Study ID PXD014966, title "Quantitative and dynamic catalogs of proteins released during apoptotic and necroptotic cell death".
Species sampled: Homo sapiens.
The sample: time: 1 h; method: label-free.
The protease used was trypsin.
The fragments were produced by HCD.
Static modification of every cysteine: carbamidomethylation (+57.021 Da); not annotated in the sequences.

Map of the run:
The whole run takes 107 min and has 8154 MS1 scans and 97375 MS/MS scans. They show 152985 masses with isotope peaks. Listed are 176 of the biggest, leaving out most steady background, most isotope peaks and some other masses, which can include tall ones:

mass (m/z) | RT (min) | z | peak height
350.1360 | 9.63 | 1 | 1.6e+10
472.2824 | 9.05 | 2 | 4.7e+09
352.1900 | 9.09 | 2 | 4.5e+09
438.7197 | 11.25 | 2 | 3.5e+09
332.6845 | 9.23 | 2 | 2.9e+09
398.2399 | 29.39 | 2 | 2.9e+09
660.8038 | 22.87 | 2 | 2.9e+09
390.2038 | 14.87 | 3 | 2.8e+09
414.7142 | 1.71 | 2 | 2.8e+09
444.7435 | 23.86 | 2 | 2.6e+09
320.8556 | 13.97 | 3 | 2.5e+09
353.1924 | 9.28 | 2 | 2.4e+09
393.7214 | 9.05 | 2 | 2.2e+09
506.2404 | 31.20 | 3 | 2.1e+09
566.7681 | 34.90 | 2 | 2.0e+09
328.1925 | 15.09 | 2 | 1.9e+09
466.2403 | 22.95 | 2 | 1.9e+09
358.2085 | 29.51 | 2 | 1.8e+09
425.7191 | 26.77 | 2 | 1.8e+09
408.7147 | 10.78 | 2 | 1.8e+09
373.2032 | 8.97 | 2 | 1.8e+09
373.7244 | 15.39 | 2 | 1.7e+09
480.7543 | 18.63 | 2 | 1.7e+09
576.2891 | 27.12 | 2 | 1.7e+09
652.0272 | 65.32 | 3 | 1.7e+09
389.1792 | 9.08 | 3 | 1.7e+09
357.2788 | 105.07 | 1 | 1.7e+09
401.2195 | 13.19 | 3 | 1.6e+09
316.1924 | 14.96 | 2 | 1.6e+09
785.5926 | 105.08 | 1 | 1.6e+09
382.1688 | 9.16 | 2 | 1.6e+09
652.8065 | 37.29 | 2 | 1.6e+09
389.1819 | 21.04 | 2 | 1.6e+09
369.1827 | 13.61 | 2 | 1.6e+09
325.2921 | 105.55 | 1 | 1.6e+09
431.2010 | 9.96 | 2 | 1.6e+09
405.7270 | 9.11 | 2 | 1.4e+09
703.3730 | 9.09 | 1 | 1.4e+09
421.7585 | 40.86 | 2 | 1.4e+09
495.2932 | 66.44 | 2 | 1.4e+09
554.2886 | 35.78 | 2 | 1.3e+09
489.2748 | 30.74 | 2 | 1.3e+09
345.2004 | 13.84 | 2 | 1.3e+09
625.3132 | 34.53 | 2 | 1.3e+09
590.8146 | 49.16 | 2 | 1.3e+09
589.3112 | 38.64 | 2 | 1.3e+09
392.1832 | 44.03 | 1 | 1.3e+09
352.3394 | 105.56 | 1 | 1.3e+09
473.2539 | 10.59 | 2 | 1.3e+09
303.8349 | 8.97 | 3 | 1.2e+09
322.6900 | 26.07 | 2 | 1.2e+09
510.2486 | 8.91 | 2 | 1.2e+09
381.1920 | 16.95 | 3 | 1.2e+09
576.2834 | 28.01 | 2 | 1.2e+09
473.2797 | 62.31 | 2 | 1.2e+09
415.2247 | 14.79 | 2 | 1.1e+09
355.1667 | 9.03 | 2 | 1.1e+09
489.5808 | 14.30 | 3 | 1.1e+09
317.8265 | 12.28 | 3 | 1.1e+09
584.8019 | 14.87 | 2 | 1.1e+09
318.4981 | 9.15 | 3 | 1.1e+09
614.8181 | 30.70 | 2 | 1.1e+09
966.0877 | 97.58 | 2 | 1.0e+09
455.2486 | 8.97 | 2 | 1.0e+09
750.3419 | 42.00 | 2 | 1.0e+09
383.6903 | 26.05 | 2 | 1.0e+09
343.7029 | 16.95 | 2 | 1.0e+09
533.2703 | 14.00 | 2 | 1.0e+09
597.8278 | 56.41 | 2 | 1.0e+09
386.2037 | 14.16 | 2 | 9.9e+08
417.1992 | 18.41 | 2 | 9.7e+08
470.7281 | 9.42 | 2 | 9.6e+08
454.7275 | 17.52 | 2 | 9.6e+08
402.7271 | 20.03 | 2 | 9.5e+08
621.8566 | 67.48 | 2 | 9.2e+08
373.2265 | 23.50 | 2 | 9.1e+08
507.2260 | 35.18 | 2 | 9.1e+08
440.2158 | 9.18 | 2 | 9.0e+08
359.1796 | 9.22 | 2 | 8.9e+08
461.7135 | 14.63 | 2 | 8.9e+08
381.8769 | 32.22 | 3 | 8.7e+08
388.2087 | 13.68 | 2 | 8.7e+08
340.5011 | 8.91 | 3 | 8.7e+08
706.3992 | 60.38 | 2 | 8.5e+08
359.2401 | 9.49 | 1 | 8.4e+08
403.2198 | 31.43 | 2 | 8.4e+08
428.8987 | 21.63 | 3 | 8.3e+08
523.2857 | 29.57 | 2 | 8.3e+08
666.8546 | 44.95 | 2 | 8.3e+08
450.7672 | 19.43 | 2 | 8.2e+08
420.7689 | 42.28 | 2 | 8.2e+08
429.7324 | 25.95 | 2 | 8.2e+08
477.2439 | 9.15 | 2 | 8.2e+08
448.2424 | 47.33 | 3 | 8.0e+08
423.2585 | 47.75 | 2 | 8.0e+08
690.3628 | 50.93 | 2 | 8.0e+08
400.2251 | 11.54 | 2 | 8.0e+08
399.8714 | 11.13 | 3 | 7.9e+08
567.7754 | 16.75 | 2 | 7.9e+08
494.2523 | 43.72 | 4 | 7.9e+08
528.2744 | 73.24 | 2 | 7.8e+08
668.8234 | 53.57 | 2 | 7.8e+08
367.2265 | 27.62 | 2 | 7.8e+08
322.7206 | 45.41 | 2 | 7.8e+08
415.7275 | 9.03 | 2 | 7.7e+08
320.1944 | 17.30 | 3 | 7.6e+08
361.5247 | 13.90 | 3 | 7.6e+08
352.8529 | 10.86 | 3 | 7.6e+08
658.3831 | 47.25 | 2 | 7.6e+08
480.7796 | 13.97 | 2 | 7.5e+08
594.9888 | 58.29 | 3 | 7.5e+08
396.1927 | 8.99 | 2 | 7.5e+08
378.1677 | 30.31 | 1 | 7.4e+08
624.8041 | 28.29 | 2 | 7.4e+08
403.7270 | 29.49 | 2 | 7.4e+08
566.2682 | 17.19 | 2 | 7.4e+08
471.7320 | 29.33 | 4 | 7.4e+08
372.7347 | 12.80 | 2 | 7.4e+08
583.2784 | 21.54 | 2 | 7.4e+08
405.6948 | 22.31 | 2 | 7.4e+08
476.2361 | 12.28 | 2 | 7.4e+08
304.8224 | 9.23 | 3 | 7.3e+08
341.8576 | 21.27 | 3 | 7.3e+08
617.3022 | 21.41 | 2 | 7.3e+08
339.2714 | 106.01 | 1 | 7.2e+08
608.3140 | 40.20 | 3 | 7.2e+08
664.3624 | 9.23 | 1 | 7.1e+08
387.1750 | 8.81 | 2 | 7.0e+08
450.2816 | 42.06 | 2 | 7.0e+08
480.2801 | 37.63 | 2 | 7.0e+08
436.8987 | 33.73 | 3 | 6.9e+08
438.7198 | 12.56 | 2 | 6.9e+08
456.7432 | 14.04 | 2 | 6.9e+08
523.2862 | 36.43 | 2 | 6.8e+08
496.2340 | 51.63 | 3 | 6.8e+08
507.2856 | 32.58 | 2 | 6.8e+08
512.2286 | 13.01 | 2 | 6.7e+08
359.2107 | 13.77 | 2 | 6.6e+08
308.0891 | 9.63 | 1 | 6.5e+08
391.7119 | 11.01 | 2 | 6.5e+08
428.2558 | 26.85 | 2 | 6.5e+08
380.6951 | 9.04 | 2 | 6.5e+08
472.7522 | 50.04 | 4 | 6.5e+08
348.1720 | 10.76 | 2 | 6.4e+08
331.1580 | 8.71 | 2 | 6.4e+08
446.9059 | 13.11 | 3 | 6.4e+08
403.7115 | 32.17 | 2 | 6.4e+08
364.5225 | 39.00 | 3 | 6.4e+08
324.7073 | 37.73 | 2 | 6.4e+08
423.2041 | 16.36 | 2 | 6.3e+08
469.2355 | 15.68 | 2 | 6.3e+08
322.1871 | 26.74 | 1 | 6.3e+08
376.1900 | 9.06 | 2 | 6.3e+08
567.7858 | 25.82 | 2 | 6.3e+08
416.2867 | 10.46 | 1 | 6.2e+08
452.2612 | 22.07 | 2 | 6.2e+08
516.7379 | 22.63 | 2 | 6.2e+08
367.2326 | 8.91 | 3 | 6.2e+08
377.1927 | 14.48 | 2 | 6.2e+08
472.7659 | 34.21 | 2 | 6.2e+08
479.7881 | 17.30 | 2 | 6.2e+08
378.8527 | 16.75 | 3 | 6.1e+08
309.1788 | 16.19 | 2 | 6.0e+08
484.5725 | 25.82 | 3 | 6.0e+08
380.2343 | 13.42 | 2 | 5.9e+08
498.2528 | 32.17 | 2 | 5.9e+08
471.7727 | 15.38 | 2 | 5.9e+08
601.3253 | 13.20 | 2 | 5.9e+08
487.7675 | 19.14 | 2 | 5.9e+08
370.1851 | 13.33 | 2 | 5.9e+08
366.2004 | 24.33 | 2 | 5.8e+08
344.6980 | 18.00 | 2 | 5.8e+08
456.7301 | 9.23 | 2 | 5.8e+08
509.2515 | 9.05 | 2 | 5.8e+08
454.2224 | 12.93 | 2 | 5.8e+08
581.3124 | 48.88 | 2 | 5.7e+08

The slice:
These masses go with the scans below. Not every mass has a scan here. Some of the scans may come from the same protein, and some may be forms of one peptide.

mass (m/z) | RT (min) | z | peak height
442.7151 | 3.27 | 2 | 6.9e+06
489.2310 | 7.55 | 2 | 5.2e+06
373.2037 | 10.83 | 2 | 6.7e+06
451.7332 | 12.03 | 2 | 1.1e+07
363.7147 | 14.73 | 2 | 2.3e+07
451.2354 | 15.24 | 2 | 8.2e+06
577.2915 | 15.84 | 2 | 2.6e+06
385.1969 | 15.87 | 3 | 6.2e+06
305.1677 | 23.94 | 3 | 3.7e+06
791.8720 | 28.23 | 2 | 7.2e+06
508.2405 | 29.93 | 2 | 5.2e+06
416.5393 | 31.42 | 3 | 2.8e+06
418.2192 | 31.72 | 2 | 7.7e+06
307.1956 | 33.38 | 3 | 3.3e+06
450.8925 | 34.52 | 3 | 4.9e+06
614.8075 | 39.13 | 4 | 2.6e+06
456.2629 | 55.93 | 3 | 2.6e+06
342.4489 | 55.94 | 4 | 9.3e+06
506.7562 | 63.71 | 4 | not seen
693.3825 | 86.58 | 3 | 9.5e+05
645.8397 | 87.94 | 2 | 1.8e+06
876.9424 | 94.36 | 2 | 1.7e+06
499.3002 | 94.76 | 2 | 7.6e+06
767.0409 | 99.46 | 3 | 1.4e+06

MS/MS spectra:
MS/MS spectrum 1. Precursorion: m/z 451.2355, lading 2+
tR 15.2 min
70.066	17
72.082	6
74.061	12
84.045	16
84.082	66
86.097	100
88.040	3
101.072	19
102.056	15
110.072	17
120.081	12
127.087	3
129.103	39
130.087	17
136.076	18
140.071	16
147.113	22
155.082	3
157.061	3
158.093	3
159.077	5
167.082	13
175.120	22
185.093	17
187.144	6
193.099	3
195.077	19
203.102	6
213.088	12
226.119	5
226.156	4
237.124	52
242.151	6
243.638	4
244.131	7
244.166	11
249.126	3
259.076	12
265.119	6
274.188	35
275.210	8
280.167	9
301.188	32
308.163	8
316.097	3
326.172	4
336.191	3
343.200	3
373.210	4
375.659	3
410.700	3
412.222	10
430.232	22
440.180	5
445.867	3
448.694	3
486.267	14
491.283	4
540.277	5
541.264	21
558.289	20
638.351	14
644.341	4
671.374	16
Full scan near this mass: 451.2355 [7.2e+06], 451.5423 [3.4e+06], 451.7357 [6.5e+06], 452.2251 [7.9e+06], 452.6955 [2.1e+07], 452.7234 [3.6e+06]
Fragment assignments: y1 +K = 147.113, y2 +P = 244.166, y3 +G = 301.188, y4 +E = 430.232, y5 +Q = 558.289, y6 +L = 671.374, y6++ = 336.191, y1-H2O = 129.103, y1-NH3 = 130.087, y2-H2O = 226.156, y4-H2O = 412.222, y5-H2O = 540.277, y5-NH3 = 541.264, b2-H2O = 213.088, b3-H2O = 326.172, a1 = 102.056, a2 = 203.102, internal TLQ = 343.200, imm(P) = 70.066, imm(T) = 74.061, imm(E-H2O) = 84.045, imm(K-NH3) = 84.082, imm(L/I) = 86.097, imm(Q) = 101.072
Top candidate: ETLQEGPK, probability 0.99
Source protein: DNA excision repair protein ERCC-6-like (ERCC6L, Q2NKX8)

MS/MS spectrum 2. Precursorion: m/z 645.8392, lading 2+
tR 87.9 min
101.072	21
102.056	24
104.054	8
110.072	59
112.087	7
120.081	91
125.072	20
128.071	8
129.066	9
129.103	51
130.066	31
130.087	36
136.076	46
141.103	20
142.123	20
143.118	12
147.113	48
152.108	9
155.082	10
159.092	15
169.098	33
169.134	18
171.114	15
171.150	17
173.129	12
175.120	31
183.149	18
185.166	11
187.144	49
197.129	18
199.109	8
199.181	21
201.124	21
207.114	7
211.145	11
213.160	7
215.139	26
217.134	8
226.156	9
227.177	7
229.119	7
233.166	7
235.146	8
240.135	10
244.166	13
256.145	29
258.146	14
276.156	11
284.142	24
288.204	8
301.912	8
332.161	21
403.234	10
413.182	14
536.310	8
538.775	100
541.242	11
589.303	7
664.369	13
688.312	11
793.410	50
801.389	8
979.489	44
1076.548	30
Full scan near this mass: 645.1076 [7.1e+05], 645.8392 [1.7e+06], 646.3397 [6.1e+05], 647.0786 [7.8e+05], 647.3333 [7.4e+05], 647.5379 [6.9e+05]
Fragment assignments: y1 +K = 147.113, y2 +E = 276.156, y4 +FL = 536.310, y5 +Q = 664.369, y6 +E = 793.410, y7 +W = 979.489, y8 +P = 1076.548, y8++ = 538.775, y9++ +T = 589.303, b2 +LT = 215.139, y1-H2O = 129.103, y1-NH3 = 130.087, y2-H2O = 258.146, b2-H2O = 197.129, a2 = 187.144, internal TP-CO = 171.114, internal TP = 199.109, internal PW-CO = 256.145, internal PW = 284.142, internal PWE = 413.182, internal PWEQ = 541.242, internal PWEQF = 688.312, imm(Q) = 101.072, imm(E) = 102.056, imm(F) = 120.081, imm(W) = 159.092
Top candidate: LTPWEQFLEK, probability 0.99
Source protein: ESF1 homolog (ESF1, Q9H501)

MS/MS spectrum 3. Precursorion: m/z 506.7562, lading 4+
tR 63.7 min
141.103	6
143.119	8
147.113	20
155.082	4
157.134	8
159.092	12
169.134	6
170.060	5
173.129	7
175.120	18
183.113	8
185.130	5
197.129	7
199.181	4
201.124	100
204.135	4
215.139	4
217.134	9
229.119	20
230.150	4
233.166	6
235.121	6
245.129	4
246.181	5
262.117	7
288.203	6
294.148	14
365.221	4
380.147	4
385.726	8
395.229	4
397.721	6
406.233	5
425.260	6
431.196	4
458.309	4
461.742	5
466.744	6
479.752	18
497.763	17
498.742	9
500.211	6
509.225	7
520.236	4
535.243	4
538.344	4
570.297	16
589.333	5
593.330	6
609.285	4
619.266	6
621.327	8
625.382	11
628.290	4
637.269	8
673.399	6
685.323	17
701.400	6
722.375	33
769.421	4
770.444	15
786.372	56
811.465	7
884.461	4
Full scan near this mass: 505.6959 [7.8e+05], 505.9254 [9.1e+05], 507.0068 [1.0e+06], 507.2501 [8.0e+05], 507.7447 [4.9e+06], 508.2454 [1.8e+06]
Fragment assignments: y1 +K = 147.113, y3 +FA = 365.221, y3++ = 183.113, y5 +EV = 593.330, y7++ +PV = 395.229, b5 = 619.266, b7++ +LE = 431.196, y2-NH3 = 201.124, y16-H2O++ = 884.461, b9-H2O++ = 509.225, b11-H2O++ = 609.285
Top candidate: THDHQLESSLSPVEVFAK, probability 0.90
Source protein: Kinetochore-associated protein DSN1 homolog (DSN1, Q9H410)

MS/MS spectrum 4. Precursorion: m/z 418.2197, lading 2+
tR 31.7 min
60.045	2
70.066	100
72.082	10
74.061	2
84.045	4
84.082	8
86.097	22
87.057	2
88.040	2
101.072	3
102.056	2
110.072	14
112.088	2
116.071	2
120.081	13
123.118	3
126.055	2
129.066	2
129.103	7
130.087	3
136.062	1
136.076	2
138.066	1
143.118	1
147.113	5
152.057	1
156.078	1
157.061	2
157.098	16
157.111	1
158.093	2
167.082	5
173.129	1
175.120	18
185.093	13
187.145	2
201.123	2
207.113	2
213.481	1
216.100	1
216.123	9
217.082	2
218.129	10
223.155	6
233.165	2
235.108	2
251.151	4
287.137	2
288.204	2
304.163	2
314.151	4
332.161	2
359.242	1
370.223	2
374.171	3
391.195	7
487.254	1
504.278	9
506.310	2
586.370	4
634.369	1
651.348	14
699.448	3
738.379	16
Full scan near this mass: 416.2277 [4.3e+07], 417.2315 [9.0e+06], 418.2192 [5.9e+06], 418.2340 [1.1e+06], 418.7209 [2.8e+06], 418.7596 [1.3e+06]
Fragment assignments: y1 +R = 175.120, y2 +E = 304.163, y3 +S = 391.195, y4 +I = 504.278, y5 +F = 651.348, y6 +S = 738.379, b2 +PS = 185.093, b3 +F = 332.161, y1-NH3 = 158.093, y2-NH3 = 287.137, y3-NH3 = 374.171, y4-NH3 = 487.254, b2-H2O = 167.082, b3-H2O = 314.151, a2 = 157.098, internal IS-CO = 173.129, internal IS = 201.123, internal SF-CO = 207.113, internal SE = 217.082, internal SF = 235.108, imm(S) = 60.045, imm(P) = 70.066, imm(E-H2O) = 84.045, imm(L/I) = 86.097, imm(E) = 102.056, imm(R-NH3) = 112.088, imm(F) = 120.081
Top candidate: PSFISER, probability 0.99
Source protein: General transcription factor 3C polypeptide 1 (GTF3C1, Q12789)

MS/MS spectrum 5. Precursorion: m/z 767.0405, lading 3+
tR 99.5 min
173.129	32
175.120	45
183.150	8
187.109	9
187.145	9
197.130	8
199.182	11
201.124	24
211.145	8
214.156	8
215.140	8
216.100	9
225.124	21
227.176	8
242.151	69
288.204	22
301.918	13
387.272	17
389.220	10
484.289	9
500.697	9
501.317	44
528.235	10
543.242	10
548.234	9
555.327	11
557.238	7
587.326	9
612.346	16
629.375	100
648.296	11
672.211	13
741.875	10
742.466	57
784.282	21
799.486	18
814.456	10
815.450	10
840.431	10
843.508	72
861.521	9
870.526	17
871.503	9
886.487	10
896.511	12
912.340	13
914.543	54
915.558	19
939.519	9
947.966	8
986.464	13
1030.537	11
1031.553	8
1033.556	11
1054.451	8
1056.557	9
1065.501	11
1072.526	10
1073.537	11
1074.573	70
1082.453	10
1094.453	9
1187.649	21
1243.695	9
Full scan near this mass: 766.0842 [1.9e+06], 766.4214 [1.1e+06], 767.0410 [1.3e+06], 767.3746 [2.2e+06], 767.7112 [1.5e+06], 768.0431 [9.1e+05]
Fragment assignments: y1 +R = 175.120, y2 +L = 288.204, y3 +V = 387.272, y4 +N = 501.317, y5 +Q = 629.375, y6 +L = 742.466, y7 +T = 843.508, y8 +A = 914.543, y9 +C = 1074.573, y10 +L = 1187.649, b2 +IQ = 242.151, b3 +F = 389.220, b6 +ND[Cation:Fe]L = 784.282, b7 +Q = 912.340, y4-NH3 = 484.289, y5-NH3 = 612.346, y9-H2O = 1056.557, b2-NH3 = 225.124, b9-H2O = 1094.453, a2 = 214.156, internal SL-CO = 173.129, internal TL-CO = 187.145, internal TL-H2O = 197.130, internal LL-CO = 199.182, internal SL = 201.124, internal TL = 215.140, internal QS = 216.100, internal LL = 227.176
Top candidate: IQFNDLQSLLCATLQNVLR and an iron(III) ion in place of three protons (+52.911 Da), position not fixed by the fragments, probability 0.90
Source protein: Importin subunit beta-1 (KPNB1, Q14974)

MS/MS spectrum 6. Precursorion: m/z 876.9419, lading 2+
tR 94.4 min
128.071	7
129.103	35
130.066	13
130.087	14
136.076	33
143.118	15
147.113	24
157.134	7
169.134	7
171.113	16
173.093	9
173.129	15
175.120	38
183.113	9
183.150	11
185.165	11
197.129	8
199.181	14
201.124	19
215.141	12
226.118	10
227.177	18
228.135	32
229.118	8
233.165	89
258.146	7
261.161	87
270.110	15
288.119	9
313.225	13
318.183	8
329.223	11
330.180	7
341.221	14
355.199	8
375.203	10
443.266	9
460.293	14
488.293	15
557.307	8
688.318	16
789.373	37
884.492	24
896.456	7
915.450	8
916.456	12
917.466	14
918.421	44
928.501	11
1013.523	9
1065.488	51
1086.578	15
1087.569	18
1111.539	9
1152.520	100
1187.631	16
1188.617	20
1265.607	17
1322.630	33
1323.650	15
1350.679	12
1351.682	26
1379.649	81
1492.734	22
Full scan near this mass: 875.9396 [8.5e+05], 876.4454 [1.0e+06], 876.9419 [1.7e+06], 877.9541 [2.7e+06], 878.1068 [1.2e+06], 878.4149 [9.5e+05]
Fragment assignments: y1 +R = 175.120, y7 = 789.373, y8 +E = 918.421, y9 +F = 1065.488, y10 +S = 1152.520, y11 +L = 1265.607, y12 +G = 1322.630, y13 +G = 1379.649, y14 +I = 1492.734, b2 +LF = 261.161, b5 +IGG = 488.293, a2 = 233.165, a5 = 460.293, internal IG-CO = 143.118, internal IG = 171.113, internal LS-CO = 173.129, internal LS-H2O = 183.113, internal LS = 201.124, internal IGG = 228.135, internal GLS = 258.146, internal FIG = 318.183, internal IGGL = 341.221, internal FIGG = 375.203
Top candidate: LFIGGLSFETTD[Dehydrated]DSLR, probability 0.30; LFIGGLSFETTDD[Dehydrated]SLR, probability 0.30; LFIGGLSFETT[Dehydrated]DDSLR, probability 0.15; LFIGGLSFETTDDS[Dehydrated]LR, probability 0.10
Source protein: Heterogeneous nuclear ribonucleoprotein A3 (HNRNPA3, P51991)

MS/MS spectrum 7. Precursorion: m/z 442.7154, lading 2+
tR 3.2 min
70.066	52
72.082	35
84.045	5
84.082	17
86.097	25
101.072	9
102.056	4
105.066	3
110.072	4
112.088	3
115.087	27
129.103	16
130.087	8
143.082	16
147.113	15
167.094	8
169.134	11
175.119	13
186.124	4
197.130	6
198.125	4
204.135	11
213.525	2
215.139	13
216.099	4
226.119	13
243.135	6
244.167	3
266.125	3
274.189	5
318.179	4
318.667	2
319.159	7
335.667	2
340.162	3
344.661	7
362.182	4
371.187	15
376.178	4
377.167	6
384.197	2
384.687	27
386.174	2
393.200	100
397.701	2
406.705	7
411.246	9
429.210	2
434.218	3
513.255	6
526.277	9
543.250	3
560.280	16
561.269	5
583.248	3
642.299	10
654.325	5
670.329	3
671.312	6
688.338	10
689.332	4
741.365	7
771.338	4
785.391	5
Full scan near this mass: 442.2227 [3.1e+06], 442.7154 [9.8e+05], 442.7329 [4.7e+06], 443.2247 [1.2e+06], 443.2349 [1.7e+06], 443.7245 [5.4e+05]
Fragment assignments: y1 +R = 175.119, y4 +SHN = 513.255, y5 +E = 642.299, y6 +E = 771.338, y6++ = 386.174, b2 +LE = 243.135, y6-H2O++ = 377.167, a2 = 215.139, imm(E-H2O) = 84.045, imm(L/I) = 86.097, imm(E) = 102.056, imm(H) = 110.072, imm(R-NH3) = 112.088
Top candidate: LEESHNR, probability 0.90
Source protein: Cell cycle and apoptosis regulator protein 2 (CCAR2, Q8N163)
Probably co-isolated: VPQNQNGK (2+, m/z 442.73): y1 = 147.113, b2 = 197.130, y2 = 204.135, y3 = 318.179, y5 = 560.280, y6 = 688.338, y7 = 785.391

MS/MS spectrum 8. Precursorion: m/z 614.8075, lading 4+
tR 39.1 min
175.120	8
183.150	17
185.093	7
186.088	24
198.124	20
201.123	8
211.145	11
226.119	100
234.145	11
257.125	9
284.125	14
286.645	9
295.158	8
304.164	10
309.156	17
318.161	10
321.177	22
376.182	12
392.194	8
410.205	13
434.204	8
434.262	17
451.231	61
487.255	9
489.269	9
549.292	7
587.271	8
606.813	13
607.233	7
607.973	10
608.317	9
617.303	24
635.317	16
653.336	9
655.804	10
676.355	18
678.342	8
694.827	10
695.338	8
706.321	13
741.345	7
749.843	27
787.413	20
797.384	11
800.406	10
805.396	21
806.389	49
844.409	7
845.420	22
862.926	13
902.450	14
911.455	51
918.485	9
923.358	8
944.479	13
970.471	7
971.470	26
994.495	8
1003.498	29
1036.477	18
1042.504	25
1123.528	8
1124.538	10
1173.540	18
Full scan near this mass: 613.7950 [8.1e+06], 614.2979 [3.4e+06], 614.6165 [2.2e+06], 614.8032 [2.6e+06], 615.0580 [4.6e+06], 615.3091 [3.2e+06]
Fragment assignments: y2 +SK = 234.145, y3 +S = 321.177, y4 +I = 434.262, y5 +D = 549.292, y9 = 1036.477, y10 +H = 1173.540, y10++ = 587.271, y11++ +H = 655.804, y12++ +T = 706.321, y13++ +S = 749.843, y14++ +L = 806.389, y15++ +L = 862.926, y16++ +P = 911.455, y16+++ = 607.973, y18++ +PS = 1003.498, b2 +PQ = 226.119, b4 +PQ = 451.231, b6 +PS = 635.317, y14-H2O++ = 797.384, y16-H2O++ = 902.450, y18-H2O++ = 994.495, b4-NH3 = 434.204, b6-H2O = 617.303, a2 = 198.124, internal PL-CO = 183.150, internal PS = 185.093, internal LS = 201.123, internal PL = 211.145, internal PQPS = 410.205
Top candidate: PQPQPSPLLSTHHTQEEDISSK, probability 0.99
Source protein: DNA excision repair protein ERCC-6-like (ERCC6L, Q2NKX8)

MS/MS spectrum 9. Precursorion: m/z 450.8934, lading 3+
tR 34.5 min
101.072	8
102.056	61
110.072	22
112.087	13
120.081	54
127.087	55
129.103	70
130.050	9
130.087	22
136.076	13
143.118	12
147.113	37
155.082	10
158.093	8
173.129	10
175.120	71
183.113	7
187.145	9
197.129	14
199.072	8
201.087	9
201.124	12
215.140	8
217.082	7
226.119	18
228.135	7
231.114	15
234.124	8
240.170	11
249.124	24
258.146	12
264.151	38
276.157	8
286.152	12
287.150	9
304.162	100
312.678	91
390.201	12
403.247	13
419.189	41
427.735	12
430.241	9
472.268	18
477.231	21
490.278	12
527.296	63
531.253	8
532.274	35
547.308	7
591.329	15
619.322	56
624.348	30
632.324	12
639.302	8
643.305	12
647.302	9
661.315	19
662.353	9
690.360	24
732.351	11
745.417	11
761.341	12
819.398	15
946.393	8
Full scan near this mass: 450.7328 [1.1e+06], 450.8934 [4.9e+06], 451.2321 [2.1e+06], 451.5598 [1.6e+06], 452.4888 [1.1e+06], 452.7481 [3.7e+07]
Fragment assignments: y1 +R = 175.120, y2 +E = 304.162, y3 +D = 419.189, y4 +L = 532.274, y5 +E = 661.315, y6 +A = 732.351, b3 +RFV = 403.247, b4 +S = 490.278, b5 +E = 619.322, b6 +A = 690.360, b7 +E = 819.398, y1-NH3 = 158.093, y2-H2O = 286.152, y5-H2O = 643.305, b2-NH3 = 287.150, b4-H2O = 472.268, a5 = 591.329, imm(E) = 102.056, imm(R-NH3) = 112.087, imm(F) = 120.081
Top candidate: RFVSEAELDER, probability 0.99
Source protein: PSME3-interacting protein (PSME3IP1, Q9GZU8)

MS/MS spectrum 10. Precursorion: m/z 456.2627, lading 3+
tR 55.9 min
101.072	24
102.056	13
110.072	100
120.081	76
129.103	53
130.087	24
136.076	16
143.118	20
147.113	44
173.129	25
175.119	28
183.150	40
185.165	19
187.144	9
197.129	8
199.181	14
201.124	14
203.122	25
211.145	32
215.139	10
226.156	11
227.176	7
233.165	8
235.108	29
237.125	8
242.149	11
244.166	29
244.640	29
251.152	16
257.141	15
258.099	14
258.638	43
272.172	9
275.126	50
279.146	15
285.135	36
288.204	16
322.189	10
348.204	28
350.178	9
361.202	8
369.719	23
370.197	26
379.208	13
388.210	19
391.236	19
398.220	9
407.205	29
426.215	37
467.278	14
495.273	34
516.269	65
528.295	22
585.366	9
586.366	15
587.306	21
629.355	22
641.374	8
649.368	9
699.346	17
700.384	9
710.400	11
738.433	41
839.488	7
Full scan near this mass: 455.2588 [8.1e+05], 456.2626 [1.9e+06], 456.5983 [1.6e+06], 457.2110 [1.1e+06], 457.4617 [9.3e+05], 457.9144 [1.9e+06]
Fragment assignments: y1 +K = 147.113, y2 +P = 244.166, y3 +F = 391.236, y4 +H = 528.295, y5 +I = 641.374, y6 +P = 738.433, y6++ = 369.719, b2 +HH = 275.126, b3 +L = 388.210, b4 +Q = 516.269, b4++ = 258.638, b5 +I = 629.355, b7 +PI = 839.488, y1-H2O = 129.103, y1-NH3 = 130.087, y2-H2O = 226.156, b3-H2O = 370.197, internal IP-CO = 183.150, internal IP = 211.145, internal LQ = 242.149, internal HL = 251.152, internal HF-CO = 257.141, internal HF = 285.135, internal PIH = 348.204, internal HLQ = 379.208, internal IHF = 398.220, internal PIHF = 495.273, imm(Q) = 101.072, imm(H) = 110.072, imm(F) = 120.081
Top candidate: HHLQIPIHFPK, probability 0.99
Source protein: Glutathione S-transferase kappa 1 (GSTK1, Q9Y2Q3)

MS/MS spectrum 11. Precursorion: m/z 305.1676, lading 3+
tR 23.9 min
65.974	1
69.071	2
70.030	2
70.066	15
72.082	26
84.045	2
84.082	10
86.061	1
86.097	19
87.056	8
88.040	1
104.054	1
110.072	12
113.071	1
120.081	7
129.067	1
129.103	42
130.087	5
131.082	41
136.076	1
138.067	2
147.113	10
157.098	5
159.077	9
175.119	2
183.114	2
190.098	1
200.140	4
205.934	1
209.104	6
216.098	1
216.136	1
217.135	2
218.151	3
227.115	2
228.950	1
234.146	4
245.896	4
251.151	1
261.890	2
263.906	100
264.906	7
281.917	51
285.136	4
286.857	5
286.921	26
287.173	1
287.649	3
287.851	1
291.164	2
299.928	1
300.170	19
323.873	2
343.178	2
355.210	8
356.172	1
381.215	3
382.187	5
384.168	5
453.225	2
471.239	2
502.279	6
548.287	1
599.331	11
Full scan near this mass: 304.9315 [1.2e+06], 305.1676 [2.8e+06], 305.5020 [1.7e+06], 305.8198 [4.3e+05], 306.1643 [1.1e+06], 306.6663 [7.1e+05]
Fragment assignments: y1 +K = 147.113, y2 +A = 218.151, y3 +H = 355.210, y4 +F = 502.279, y5 +P = 599.331, y5++ = 300.170, b2 +SA = 159.077, b3 +G = 216.098, y1-H2O = 129.103, y1-NH3 = 130.087, y2-H2O = 200.140, a2 = 131.082, internal FHA = 356.172, internal PFH = 382.187, internal PFHA = 453.225, imm(P) = 70.066, imm(V) = 72.082, imm(K-NH3) = 84.082, imm(H) = 110.072, imm(F) = 120.081
Top candidate: SAGVPFHAK, probability 0.99
Source protein: Negative elongation factor A (NELFA, Q9H3P2)

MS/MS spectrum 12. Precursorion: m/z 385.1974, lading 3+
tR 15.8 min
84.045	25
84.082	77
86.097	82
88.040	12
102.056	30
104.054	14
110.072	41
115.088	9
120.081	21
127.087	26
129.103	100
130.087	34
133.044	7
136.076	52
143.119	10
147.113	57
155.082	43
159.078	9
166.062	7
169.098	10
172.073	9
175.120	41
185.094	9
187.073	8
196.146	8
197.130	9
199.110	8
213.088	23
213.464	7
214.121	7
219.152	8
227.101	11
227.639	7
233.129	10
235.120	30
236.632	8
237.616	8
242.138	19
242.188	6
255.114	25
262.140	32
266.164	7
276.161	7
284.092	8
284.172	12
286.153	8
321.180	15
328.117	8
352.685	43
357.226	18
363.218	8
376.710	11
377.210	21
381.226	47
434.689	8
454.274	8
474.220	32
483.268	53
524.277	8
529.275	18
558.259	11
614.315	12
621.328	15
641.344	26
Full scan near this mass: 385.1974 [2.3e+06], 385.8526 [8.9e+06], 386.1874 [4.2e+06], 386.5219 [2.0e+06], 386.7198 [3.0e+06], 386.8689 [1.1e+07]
Fragment assignments: y1 +K = 147.113, y2 +D = 262.140, y4 +PD = 474.220, y4++ = 237.616, b2 +LK = 242.188, b4 +PD = 454.274, b4++ = 227.639, b5++ +P = 276.161, y1-H2O = 129.103, y1-NH3 = 130.087, internal PDD = 328.117, imm(E-H2O) = 84.045, imm(K-NH3) = 84.082, imm(L/I) = 86.097, imm(D) = 88.040, imm(E) = 102.056
Top candidate: LKPDPEPDDK, probability 0.98
Source protein: PSME3-interacting protein (PSME3IP1, Q9GZU8)

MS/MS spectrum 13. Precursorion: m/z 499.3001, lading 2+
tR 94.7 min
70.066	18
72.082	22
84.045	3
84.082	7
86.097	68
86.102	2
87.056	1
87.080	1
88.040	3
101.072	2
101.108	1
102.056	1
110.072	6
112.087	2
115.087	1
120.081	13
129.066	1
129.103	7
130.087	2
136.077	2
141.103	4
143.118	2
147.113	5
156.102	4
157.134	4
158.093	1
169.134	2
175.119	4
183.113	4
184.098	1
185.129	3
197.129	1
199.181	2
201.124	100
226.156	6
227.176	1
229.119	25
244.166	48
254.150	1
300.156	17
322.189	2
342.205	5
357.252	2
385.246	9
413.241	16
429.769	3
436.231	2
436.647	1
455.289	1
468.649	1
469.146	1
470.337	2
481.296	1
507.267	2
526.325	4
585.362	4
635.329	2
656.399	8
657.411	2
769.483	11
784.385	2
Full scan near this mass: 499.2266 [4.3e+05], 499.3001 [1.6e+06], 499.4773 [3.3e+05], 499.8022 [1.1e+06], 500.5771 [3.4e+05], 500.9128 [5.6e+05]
Fragment assignments: y1 +K = 147.113, y2 +P = 244.166, y3 +I = 357.252, y4 +L = 470.337, y5 +D = 585.362, y6 +A = 656.399, y7 +L = 769.483, y7++ = 385.246, b2 +DI = 229.119, b3 +L = 342.205, b4 +A = 413.241, y1-H2O = 129.103, y1-NH3 = 130.087, y2-H2O = 226.156, a1 = 88.040, a2 = 201.124, internal LA-CO = 157.134, internal LA = 185.129, internal IL-CO = 199.181, internal IL = 227.176, internal LAD = 300.156, imm(P) = 70.066, imm(K-NH3) = 84.082, imm(L/I) = 86.097, imm(K) = 101.108
Top candidate: DILADLIPK, probability 0.99
Source protein: Citrate synthase, mitochondrial (CS, O75390)

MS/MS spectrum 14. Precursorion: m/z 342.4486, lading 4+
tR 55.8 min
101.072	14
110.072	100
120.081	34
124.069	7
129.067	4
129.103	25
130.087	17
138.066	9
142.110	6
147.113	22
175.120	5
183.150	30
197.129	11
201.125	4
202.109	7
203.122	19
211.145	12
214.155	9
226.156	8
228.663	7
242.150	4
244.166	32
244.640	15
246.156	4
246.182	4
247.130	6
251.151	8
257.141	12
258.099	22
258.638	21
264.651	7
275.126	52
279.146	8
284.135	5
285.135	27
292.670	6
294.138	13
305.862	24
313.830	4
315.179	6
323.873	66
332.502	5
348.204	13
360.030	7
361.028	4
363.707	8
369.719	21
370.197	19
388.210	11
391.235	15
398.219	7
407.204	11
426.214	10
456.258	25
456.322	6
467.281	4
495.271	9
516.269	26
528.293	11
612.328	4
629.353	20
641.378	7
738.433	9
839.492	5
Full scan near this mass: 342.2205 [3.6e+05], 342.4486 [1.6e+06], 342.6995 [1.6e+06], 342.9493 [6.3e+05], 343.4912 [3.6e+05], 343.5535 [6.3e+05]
The same neutral mass as scan 10, in a different charge state and at about the same time. Shared peaks include that scan's b7, y1, y2, y3, y4, y5, y6 and y6++.
Fragment assignments: y1 +K = 147.113, y2 +P = 244.166, y3 +F = 391.235, y4 +H = 528.293, y4++ = 264.651, y5 +I = 641.378, y6 +P = 738.433, y6++ = 369.719, b2 +HH = 275.126, b2++ = 138.066, b3 +L = 388.210, b4 +Q = 516.269, b4++ = 258.638, b5 +I = 629.353, b5++ = 315.179, b6++ +P = 363.707, b7 +I = 839.492, y1-H2O = 129.103, y1-NH3 = 130.087, y2-H2O = 226.156, b3-H2O = 370.197, b5-NH3 = 612.328, a2 = 247.130, internal IP-CO = 183.150, internal IP = 211.145, internal LQ-CO = 214.155, internal LQ = 242.150, internal HL = 251.151, internal HF-CO = 257.141, internal HF = 285.135, internal PIH = 348.204, internal IHF = 398.219, internal PIHF = 495.271, imm(Q) = 101.072, imm(H) = 110.072, imm(F) = 120.081
Top candidate: HHLQIPIHFPK, probability 0.99
Source protein: Glutathione S-transferase kappa 1 (GSTK1, Q9Y2Q3)

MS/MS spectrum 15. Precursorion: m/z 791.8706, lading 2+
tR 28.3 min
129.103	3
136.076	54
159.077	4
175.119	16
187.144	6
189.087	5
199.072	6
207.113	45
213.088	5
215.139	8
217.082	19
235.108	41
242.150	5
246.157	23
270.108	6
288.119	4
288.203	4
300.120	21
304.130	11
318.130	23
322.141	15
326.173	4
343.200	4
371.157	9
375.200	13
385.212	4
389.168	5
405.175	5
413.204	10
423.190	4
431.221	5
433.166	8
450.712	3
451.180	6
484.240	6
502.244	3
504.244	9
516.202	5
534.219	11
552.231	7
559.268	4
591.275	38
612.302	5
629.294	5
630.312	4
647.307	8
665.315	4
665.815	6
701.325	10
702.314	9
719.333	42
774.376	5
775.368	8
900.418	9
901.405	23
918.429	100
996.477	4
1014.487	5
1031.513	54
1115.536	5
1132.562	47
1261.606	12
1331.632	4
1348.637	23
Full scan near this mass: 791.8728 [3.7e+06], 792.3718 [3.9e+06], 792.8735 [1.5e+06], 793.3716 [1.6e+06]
Fragment assignments: y1 +R = 175.119, y2 +A = 246.157, y3 +E = 375.200, y4 +E = 504.244, y5 +S = 591.275, y6 +Q = 719.333, y8 +QA = 918.429, y9 +L = 1031.513, y10 +T = 1132.562, y11 +E = 1261.606, y12 +S = 1348.637, b2 +YA = 235.108, b3 +S = 322.141, b4 +E = 451.180, b5 +T = 552.231, b6 +L = 665.315, y6-H2O = 701.325, y6-NH3 = 702.314, y8-H2O = 900.418, y8-NH3 = 901.405, y8-H2O++ = 450.712, y9-NH3 = 1014.487, y10-NH3 = 1115.536, y12-H2O++ = 665.815, b3-H2O = 304.130, b5-H2O = 534.219, b6-H2O = 647.307, b7-H2O = 775.368, a2 = 207.113, a4 = 423.190, internal AS = 159.077, internal TL-CO = 187.144, internal SE-CO = 189.087, internal SE-H2O = 199.072, internal TL = 215.139, internal SE = 217.082, internal LQ = 242.150, internal ASE-H2O = 270.108, internal ASE = 288.119, internal SET-H2O = 300.120, internal SET = 318.130, internal TLQ = 343.200, internal ASET = 389.168, imm(Y) = 136.076
Top candidate: YASETLQAQSEEAR, probability 0.99
Source protein: Pre-mRNA-splicing factor ISY1 homolog (ISY1, Q9ULR0)

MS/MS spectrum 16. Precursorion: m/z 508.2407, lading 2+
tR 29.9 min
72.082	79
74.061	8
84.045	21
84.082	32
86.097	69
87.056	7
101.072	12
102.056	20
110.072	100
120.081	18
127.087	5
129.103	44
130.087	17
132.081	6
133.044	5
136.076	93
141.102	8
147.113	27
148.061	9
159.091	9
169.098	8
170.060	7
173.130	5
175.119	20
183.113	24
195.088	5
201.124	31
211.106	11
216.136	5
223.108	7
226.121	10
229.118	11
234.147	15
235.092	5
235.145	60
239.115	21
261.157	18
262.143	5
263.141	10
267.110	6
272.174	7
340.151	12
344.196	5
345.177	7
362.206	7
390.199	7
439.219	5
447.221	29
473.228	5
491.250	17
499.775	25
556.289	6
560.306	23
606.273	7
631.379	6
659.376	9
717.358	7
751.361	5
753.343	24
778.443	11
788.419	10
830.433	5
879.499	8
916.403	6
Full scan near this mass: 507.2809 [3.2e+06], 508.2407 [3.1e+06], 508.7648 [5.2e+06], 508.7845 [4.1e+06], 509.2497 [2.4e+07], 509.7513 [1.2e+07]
Fragment assignments: y1 +K = 147.113, y2 +N = 261.157, y3 +E = 390.199, y4 +T = 491.250, y5 +D = 606.273, y6 +F = 753.343, y7 +Y = 916.403, b2 +VY = 263.141, y1-H2O = 129.103, y1-NH3 = 130.087, a2 = 235.145, imm(V) = 72.082, imm(T) = 74.061, imm(E-H2O) = 84.045, imm(K-NH3) = 84.082, imm(N) = 87.056, imm(E) = 102.056, imm(F) = 120.081, imm(Y) = 136.076
Top candidate: VYFDTENK, probability 0.99
Source protein: Elongation factor G, mitochondrial (GFM1, Q96RP9)
Probably co-isolated: EVEVIGGADK (2+, m/z 508.76): b2 = 229.118, y2 = 262.143, y5 = 447.221, y6 = 560.306, y7 = 659.376, y8 = 788.419

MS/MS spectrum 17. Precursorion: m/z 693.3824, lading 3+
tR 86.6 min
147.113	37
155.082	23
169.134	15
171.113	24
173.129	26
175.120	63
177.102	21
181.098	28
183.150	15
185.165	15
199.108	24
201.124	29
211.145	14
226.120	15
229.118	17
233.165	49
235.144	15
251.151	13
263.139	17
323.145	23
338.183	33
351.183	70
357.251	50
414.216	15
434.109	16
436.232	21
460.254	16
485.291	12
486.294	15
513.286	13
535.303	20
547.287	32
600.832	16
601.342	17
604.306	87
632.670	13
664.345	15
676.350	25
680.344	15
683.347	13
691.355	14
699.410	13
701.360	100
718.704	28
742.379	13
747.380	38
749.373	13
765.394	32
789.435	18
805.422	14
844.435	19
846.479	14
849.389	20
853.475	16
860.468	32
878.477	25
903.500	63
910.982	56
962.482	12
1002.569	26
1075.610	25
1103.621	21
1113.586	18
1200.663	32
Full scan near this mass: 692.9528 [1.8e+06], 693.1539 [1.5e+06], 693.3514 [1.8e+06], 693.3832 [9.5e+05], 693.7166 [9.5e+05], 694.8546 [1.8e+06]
Fragment assignments: y1 +K = 147.113, y3 +PL = 357.251, y4 +E = 486.294, y6 +NV = 699.410, y7 +F = 846.479, y8 +G = 903.500, y9 +V = 1002.569, y10 +T = 1103.621, y11 +P = 1200.663, y11++ = 600.832, b3 +GHQ = 323.145, b4 +L = 436.232, b5 +V = 535.303, b6 +E = 664.345, b7 +T = 765.394, b8 +L = 878.477, b14++ = 747.380, b8-H2O = 860.468
Top candidate: GHQLVETLPTVGFNVEPLK, probability 0.99
Source protein: ADP-ribosylation factor-like protein 11 (ARL11, Q969Q4)

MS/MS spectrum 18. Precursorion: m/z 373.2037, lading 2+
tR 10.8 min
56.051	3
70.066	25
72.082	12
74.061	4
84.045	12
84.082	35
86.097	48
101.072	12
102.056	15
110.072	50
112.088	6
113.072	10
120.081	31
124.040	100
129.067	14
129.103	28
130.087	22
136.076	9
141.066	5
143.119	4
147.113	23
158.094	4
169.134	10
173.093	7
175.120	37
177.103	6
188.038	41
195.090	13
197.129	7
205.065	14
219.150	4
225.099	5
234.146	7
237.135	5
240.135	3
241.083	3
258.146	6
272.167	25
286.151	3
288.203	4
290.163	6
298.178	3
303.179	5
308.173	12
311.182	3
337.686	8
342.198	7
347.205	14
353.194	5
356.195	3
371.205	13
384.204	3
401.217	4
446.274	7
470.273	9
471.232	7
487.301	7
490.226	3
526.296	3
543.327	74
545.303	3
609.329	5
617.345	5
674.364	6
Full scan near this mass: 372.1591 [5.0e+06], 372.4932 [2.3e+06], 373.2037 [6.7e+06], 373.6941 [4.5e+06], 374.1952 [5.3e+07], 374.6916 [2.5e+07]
Fragment assignments: y1 +K = 147.113, y2 +S = 234.146, y3 +H = 371.205, y4 +V = 470.273, y5 +F = 617.345, y6 +G = 674.364, y6++ = 337.686, b2 +AG = 129.067, y1-H2O = 129.103, y1-NH3 = 130.087, y3-H2O = 353.194, a2 = 101.072, internal FVH = 384.204, imm(V) = 72.082, imm(K-NH3) = 84.082, imm(H) = 110.072, imm(F) = 120.081
Top candidate: AGFVHSK, probability 0.99
Source protein: DNA excision repair protein ERCC-6-like (ERCC6L, Q2NKX8)

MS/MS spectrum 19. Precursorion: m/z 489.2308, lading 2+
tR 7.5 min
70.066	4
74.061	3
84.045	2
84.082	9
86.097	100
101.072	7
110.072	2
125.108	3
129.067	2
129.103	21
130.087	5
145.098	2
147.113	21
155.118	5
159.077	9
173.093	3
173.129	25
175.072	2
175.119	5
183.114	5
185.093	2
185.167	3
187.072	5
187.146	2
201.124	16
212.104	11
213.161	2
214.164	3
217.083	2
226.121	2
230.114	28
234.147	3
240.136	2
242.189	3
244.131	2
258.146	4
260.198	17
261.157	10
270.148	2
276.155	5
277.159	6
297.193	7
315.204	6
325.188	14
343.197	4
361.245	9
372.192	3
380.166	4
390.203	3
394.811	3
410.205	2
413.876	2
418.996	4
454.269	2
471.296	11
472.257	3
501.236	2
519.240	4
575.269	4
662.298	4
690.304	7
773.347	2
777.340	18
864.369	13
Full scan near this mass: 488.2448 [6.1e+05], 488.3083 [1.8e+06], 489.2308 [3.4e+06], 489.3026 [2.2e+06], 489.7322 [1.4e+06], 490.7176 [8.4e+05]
Fragment assignments: y1 +K = 147.113, y2 +N = 261.157, y3 +E = 390.203, y4 +E = 519.240, y6 +GN = 690.304, y7 +S = 777.340, y8 +S = 864.369, b2 +LS = 201.124, y1-H2O = 129.103, y1-NH3 = 130.087, y2-NH3 = 244.131, y3-H2O = 372.192, y4-H2O = 501.236, y7-H2O++ = 380.166, b2-H2O = 183.114, b3-H2O = 270.148, a2 = 173.129, internal SS = 175.072, imm(E-H2O) = 84.045, imm(K-NH3) = 84.082, imm(L/I) = 86.097
Top candidate: LSSGNEENK, probability 0.99
Source protein: Cysteine and histidine-rich domain-containing protein 1 (CHORDC1, Q9UHD1)

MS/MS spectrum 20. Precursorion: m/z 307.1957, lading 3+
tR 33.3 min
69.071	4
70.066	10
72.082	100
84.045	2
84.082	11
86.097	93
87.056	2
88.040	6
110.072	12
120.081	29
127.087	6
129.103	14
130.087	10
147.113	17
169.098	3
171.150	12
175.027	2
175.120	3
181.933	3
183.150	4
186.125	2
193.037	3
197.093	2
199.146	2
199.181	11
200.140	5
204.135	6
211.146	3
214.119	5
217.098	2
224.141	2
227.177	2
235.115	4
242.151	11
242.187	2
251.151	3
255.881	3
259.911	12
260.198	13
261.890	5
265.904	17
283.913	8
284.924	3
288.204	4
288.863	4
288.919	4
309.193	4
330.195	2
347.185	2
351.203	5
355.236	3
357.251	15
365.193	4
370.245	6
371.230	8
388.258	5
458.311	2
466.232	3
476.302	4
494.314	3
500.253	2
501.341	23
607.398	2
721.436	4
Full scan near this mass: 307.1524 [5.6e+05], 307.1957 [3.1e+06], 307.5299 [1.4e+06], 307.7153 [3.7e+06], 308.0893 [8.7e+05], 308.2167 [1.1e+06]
Fragment assignments: y1 +K = 147.113, y2 +L = 260.198, y3 +P = 357.251, y4 +H = 494.314, y5 +L = 607.398, y6 +N = 721.436, b2 +VV = 199.146, y1-H2O = 129.103, y1-NH3 = 130.087, y2-H2O = 242.187, y4-H2O = 476.302, a2 = 171.150, internal PL-CO = 183.150, internal VN-CO = 186.125, internal PL = 211.146, internal VN = 214.119, internal LH = 251.151, internal NLH = 365.193, imm(P) = 70.066, imm(V) = 72.082, imm(K-NH3) = 84.082, imm(L/I) = 86.097, imm(N) = 87.056, imm(H) = 110.072
Top candidate: VVNLHPLK, probability 0.99
Source protein: General transcription factor 3C polypeptide 1 (GTF3C1, Q12789)

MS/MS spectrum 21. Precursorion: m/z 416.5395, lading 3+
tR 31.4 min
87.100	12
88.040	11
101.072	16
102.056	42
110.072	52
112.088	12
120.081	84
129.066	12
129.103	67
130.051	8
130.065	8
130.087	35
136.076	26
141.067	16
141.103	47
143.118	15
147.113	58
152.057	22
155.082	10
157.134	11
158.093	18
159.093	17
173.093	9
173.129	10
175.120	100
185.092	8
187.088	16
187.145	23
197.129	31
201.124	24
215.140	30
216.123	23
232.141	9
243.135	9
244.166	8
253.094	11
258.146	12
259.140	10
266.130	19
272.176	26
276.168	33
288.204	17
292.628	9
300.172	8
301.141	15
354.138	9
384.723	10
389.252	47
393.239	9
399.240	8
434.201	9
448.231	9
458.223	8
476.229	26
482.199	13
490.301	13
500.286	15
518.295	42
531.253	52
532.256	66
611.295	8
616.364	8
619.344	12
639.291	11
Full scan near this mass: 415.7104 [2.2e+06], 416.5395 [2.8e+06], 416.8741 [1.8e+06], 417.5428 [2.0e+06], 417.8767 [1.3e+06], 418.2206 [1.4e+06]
Fragment assignments: y1 +R = 175.120, y2 +T = 276.168, y3 +L = 389.252, y4 +E = 518.295, y5 +T = 619.344, b3 +TDH = 354.138, b4 +Q = 482.199, y1-NH3 = 158.093, y2-NH3 = 259.140, y4-H2O = 500.286, imm(D) = 88.040, imm(Q) = 101.072, imm(E) = 102.056, imm(H) = 110.072, imm(R-NH3) = 112.088, imm(F) = 120.081
Top candidate: TDHQFTELTR, probability 0.99
Source protein: Citrate synthase, mitochondrial (CS, O75390)

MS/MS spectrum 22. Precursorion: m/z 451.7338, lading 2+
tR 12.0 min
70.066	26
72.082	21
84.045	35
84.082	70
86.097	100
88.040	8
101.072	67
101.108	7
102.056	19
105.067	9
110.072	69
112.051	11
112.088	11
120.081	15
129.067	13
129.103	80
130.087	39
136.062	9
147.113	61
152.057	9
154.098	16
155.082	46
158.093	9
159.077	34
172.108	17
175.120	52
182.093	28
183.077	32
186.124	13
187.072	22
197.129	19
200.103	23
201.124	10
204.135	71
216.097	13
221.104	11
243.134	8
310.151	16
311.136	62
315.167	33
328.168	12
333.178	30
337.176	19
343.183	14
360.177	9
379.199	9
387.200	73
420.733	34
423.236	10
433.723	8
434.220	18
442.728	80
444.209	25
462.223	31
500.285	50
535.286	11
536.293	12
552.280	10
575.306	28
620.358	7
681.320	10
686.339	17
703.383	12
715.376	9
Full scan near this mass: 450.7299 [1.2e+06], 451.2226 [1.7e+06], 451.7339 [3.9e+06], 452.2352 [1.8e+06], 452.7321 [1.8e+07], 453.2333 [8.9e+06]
Fragment assignments: y1 +K = 147.113, y2 +G = 204.135, y3 +E = 333.178, y4 +E = 462.223, y5 +L = 575.306, b2 +QA = 200.103, b3 +Q = 328.168, y1-H2O = 129.103, y1-NH3 = 130.087, y2-H2O = 186.124, y3-H2O = 315.167, y4-H2O = 444.209, y6-NH3 = 686.339, y6-H2O++ = 343.183, b2-H2O = 182.093, b2-NH3 = 183.077, b3-H2O = 310.151, b3-NH3 = 311.136, b4-H2O = 423.236, b5-H2O = 552.280, b6-H2O = 681.320, a1 = 101.072, a2 = 172.108, parent-H2O++ = 442.728, internal EG-CO = 159.077, internal EG = 187.072, internal LE = 243.134, imm(E-H2O) = 84.045, imm(K-NH3) = 84.082, imm(L/I) = 86.097, imm(K) = 101.108, imm(E) = 102.056
Top candidate: QAQLEEGK, probability 0.99
Source protein: Pre-mRNA-splicing factor ISY1 homolog (ISY1, Q9ULR0)

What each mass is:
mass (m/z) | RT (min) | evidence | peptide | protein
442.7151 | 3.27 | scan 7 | LEESHNR | CCAR2
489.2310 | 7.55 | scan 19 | LSSGNEENK | CHORDC1
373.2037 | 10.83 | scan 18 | AGFVHSK | ERCC6L
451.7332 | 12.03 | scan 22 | QAQLEEGK | ISY1
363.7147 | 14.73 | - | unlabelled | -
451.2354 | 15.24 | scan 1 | ETLQEGPK | ERCC6L
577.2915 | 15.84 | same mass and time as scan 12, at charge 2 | LKPDPEPDDK | PSME3IP1
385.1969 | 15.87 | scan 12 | LKPDPEPDDK | PSME3IP1
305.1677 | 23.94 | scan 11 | SAGVPFHAK | NELFA
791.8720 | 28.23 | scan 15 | YASETLQAQSEEAR | ISY1
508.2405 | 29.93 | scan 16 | VYFDTENK | GFM1
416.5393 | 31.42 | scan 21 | TDHQFTELTR | CS
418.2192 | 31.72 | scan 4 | PSFISER | GTF3C1
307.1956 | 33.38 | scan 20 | VVNLHPLK | GTF3C1
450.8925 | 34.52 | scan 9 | RFVSEAELDER | PSME3IP1
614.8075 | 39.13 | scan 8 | PQPQPSPLLSTHHTQEEDISSK | ERCC6L
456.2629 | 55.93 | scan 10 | HHLQIPIHFPK | GSTK1
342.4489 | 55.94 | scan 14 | HHLQIPIHFPK | GSTK1
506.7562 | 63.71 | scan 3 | THDHQLESSLSPVEVFAK | DSN1
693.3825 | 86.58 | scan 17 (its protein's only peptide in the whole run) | GHQLVETLPTVGFNVEPLK | ARL11 (rests on one peptide)
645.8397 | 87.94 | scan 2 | LTPWEQFLEK | ESF1
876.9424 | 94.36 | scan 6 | LFIGGLSFETTD[Dehydrated]DSLR (site uncertain) | HNRNPA3
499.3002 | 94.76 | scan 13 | DILADLIPK | CS
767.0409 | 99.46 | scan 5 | IQFNDLQSLLCATLQNVLR, carrying an iron(III) ion in place of three protons (+52.911 Da) at an undetermined site | KPNB1

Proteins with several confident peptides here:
- Scans 1, 8 and 18: 3 peptides of DNA excision repair protein ERCC-6-like (ERCC6L, Q2NKX8). These scans cover residues 750-771, 846-853 and 990-996 of its 1250 residues.
- Scans 4 and 20: 2 peptides of General transcription factor 3C polypeptide 1 (GTF3C1, Q12789). These scans cover residues 522-529 and 823-829 of its 2109 residues.
- Scans 9 and 12: 2 peptides of PSME3-interacting protein (PSME3IP1, Q9GZU8). These scans cover residues 14-24 and 171-180 of its 254 residues.
- Scans 13 and 21: 2 peptides of Citrate synthase, mitochondrial (CS, O75390). These scans cover residues 35-43 and 247-256 of its 466 residues.
- Scans 15 and 22: 2 peptides of Pre-mRNA-splicing factor ISY1 homolog (ISY1, Q9ULR0). These scans cover residues 17-24 and 267-280 of its 285 residues.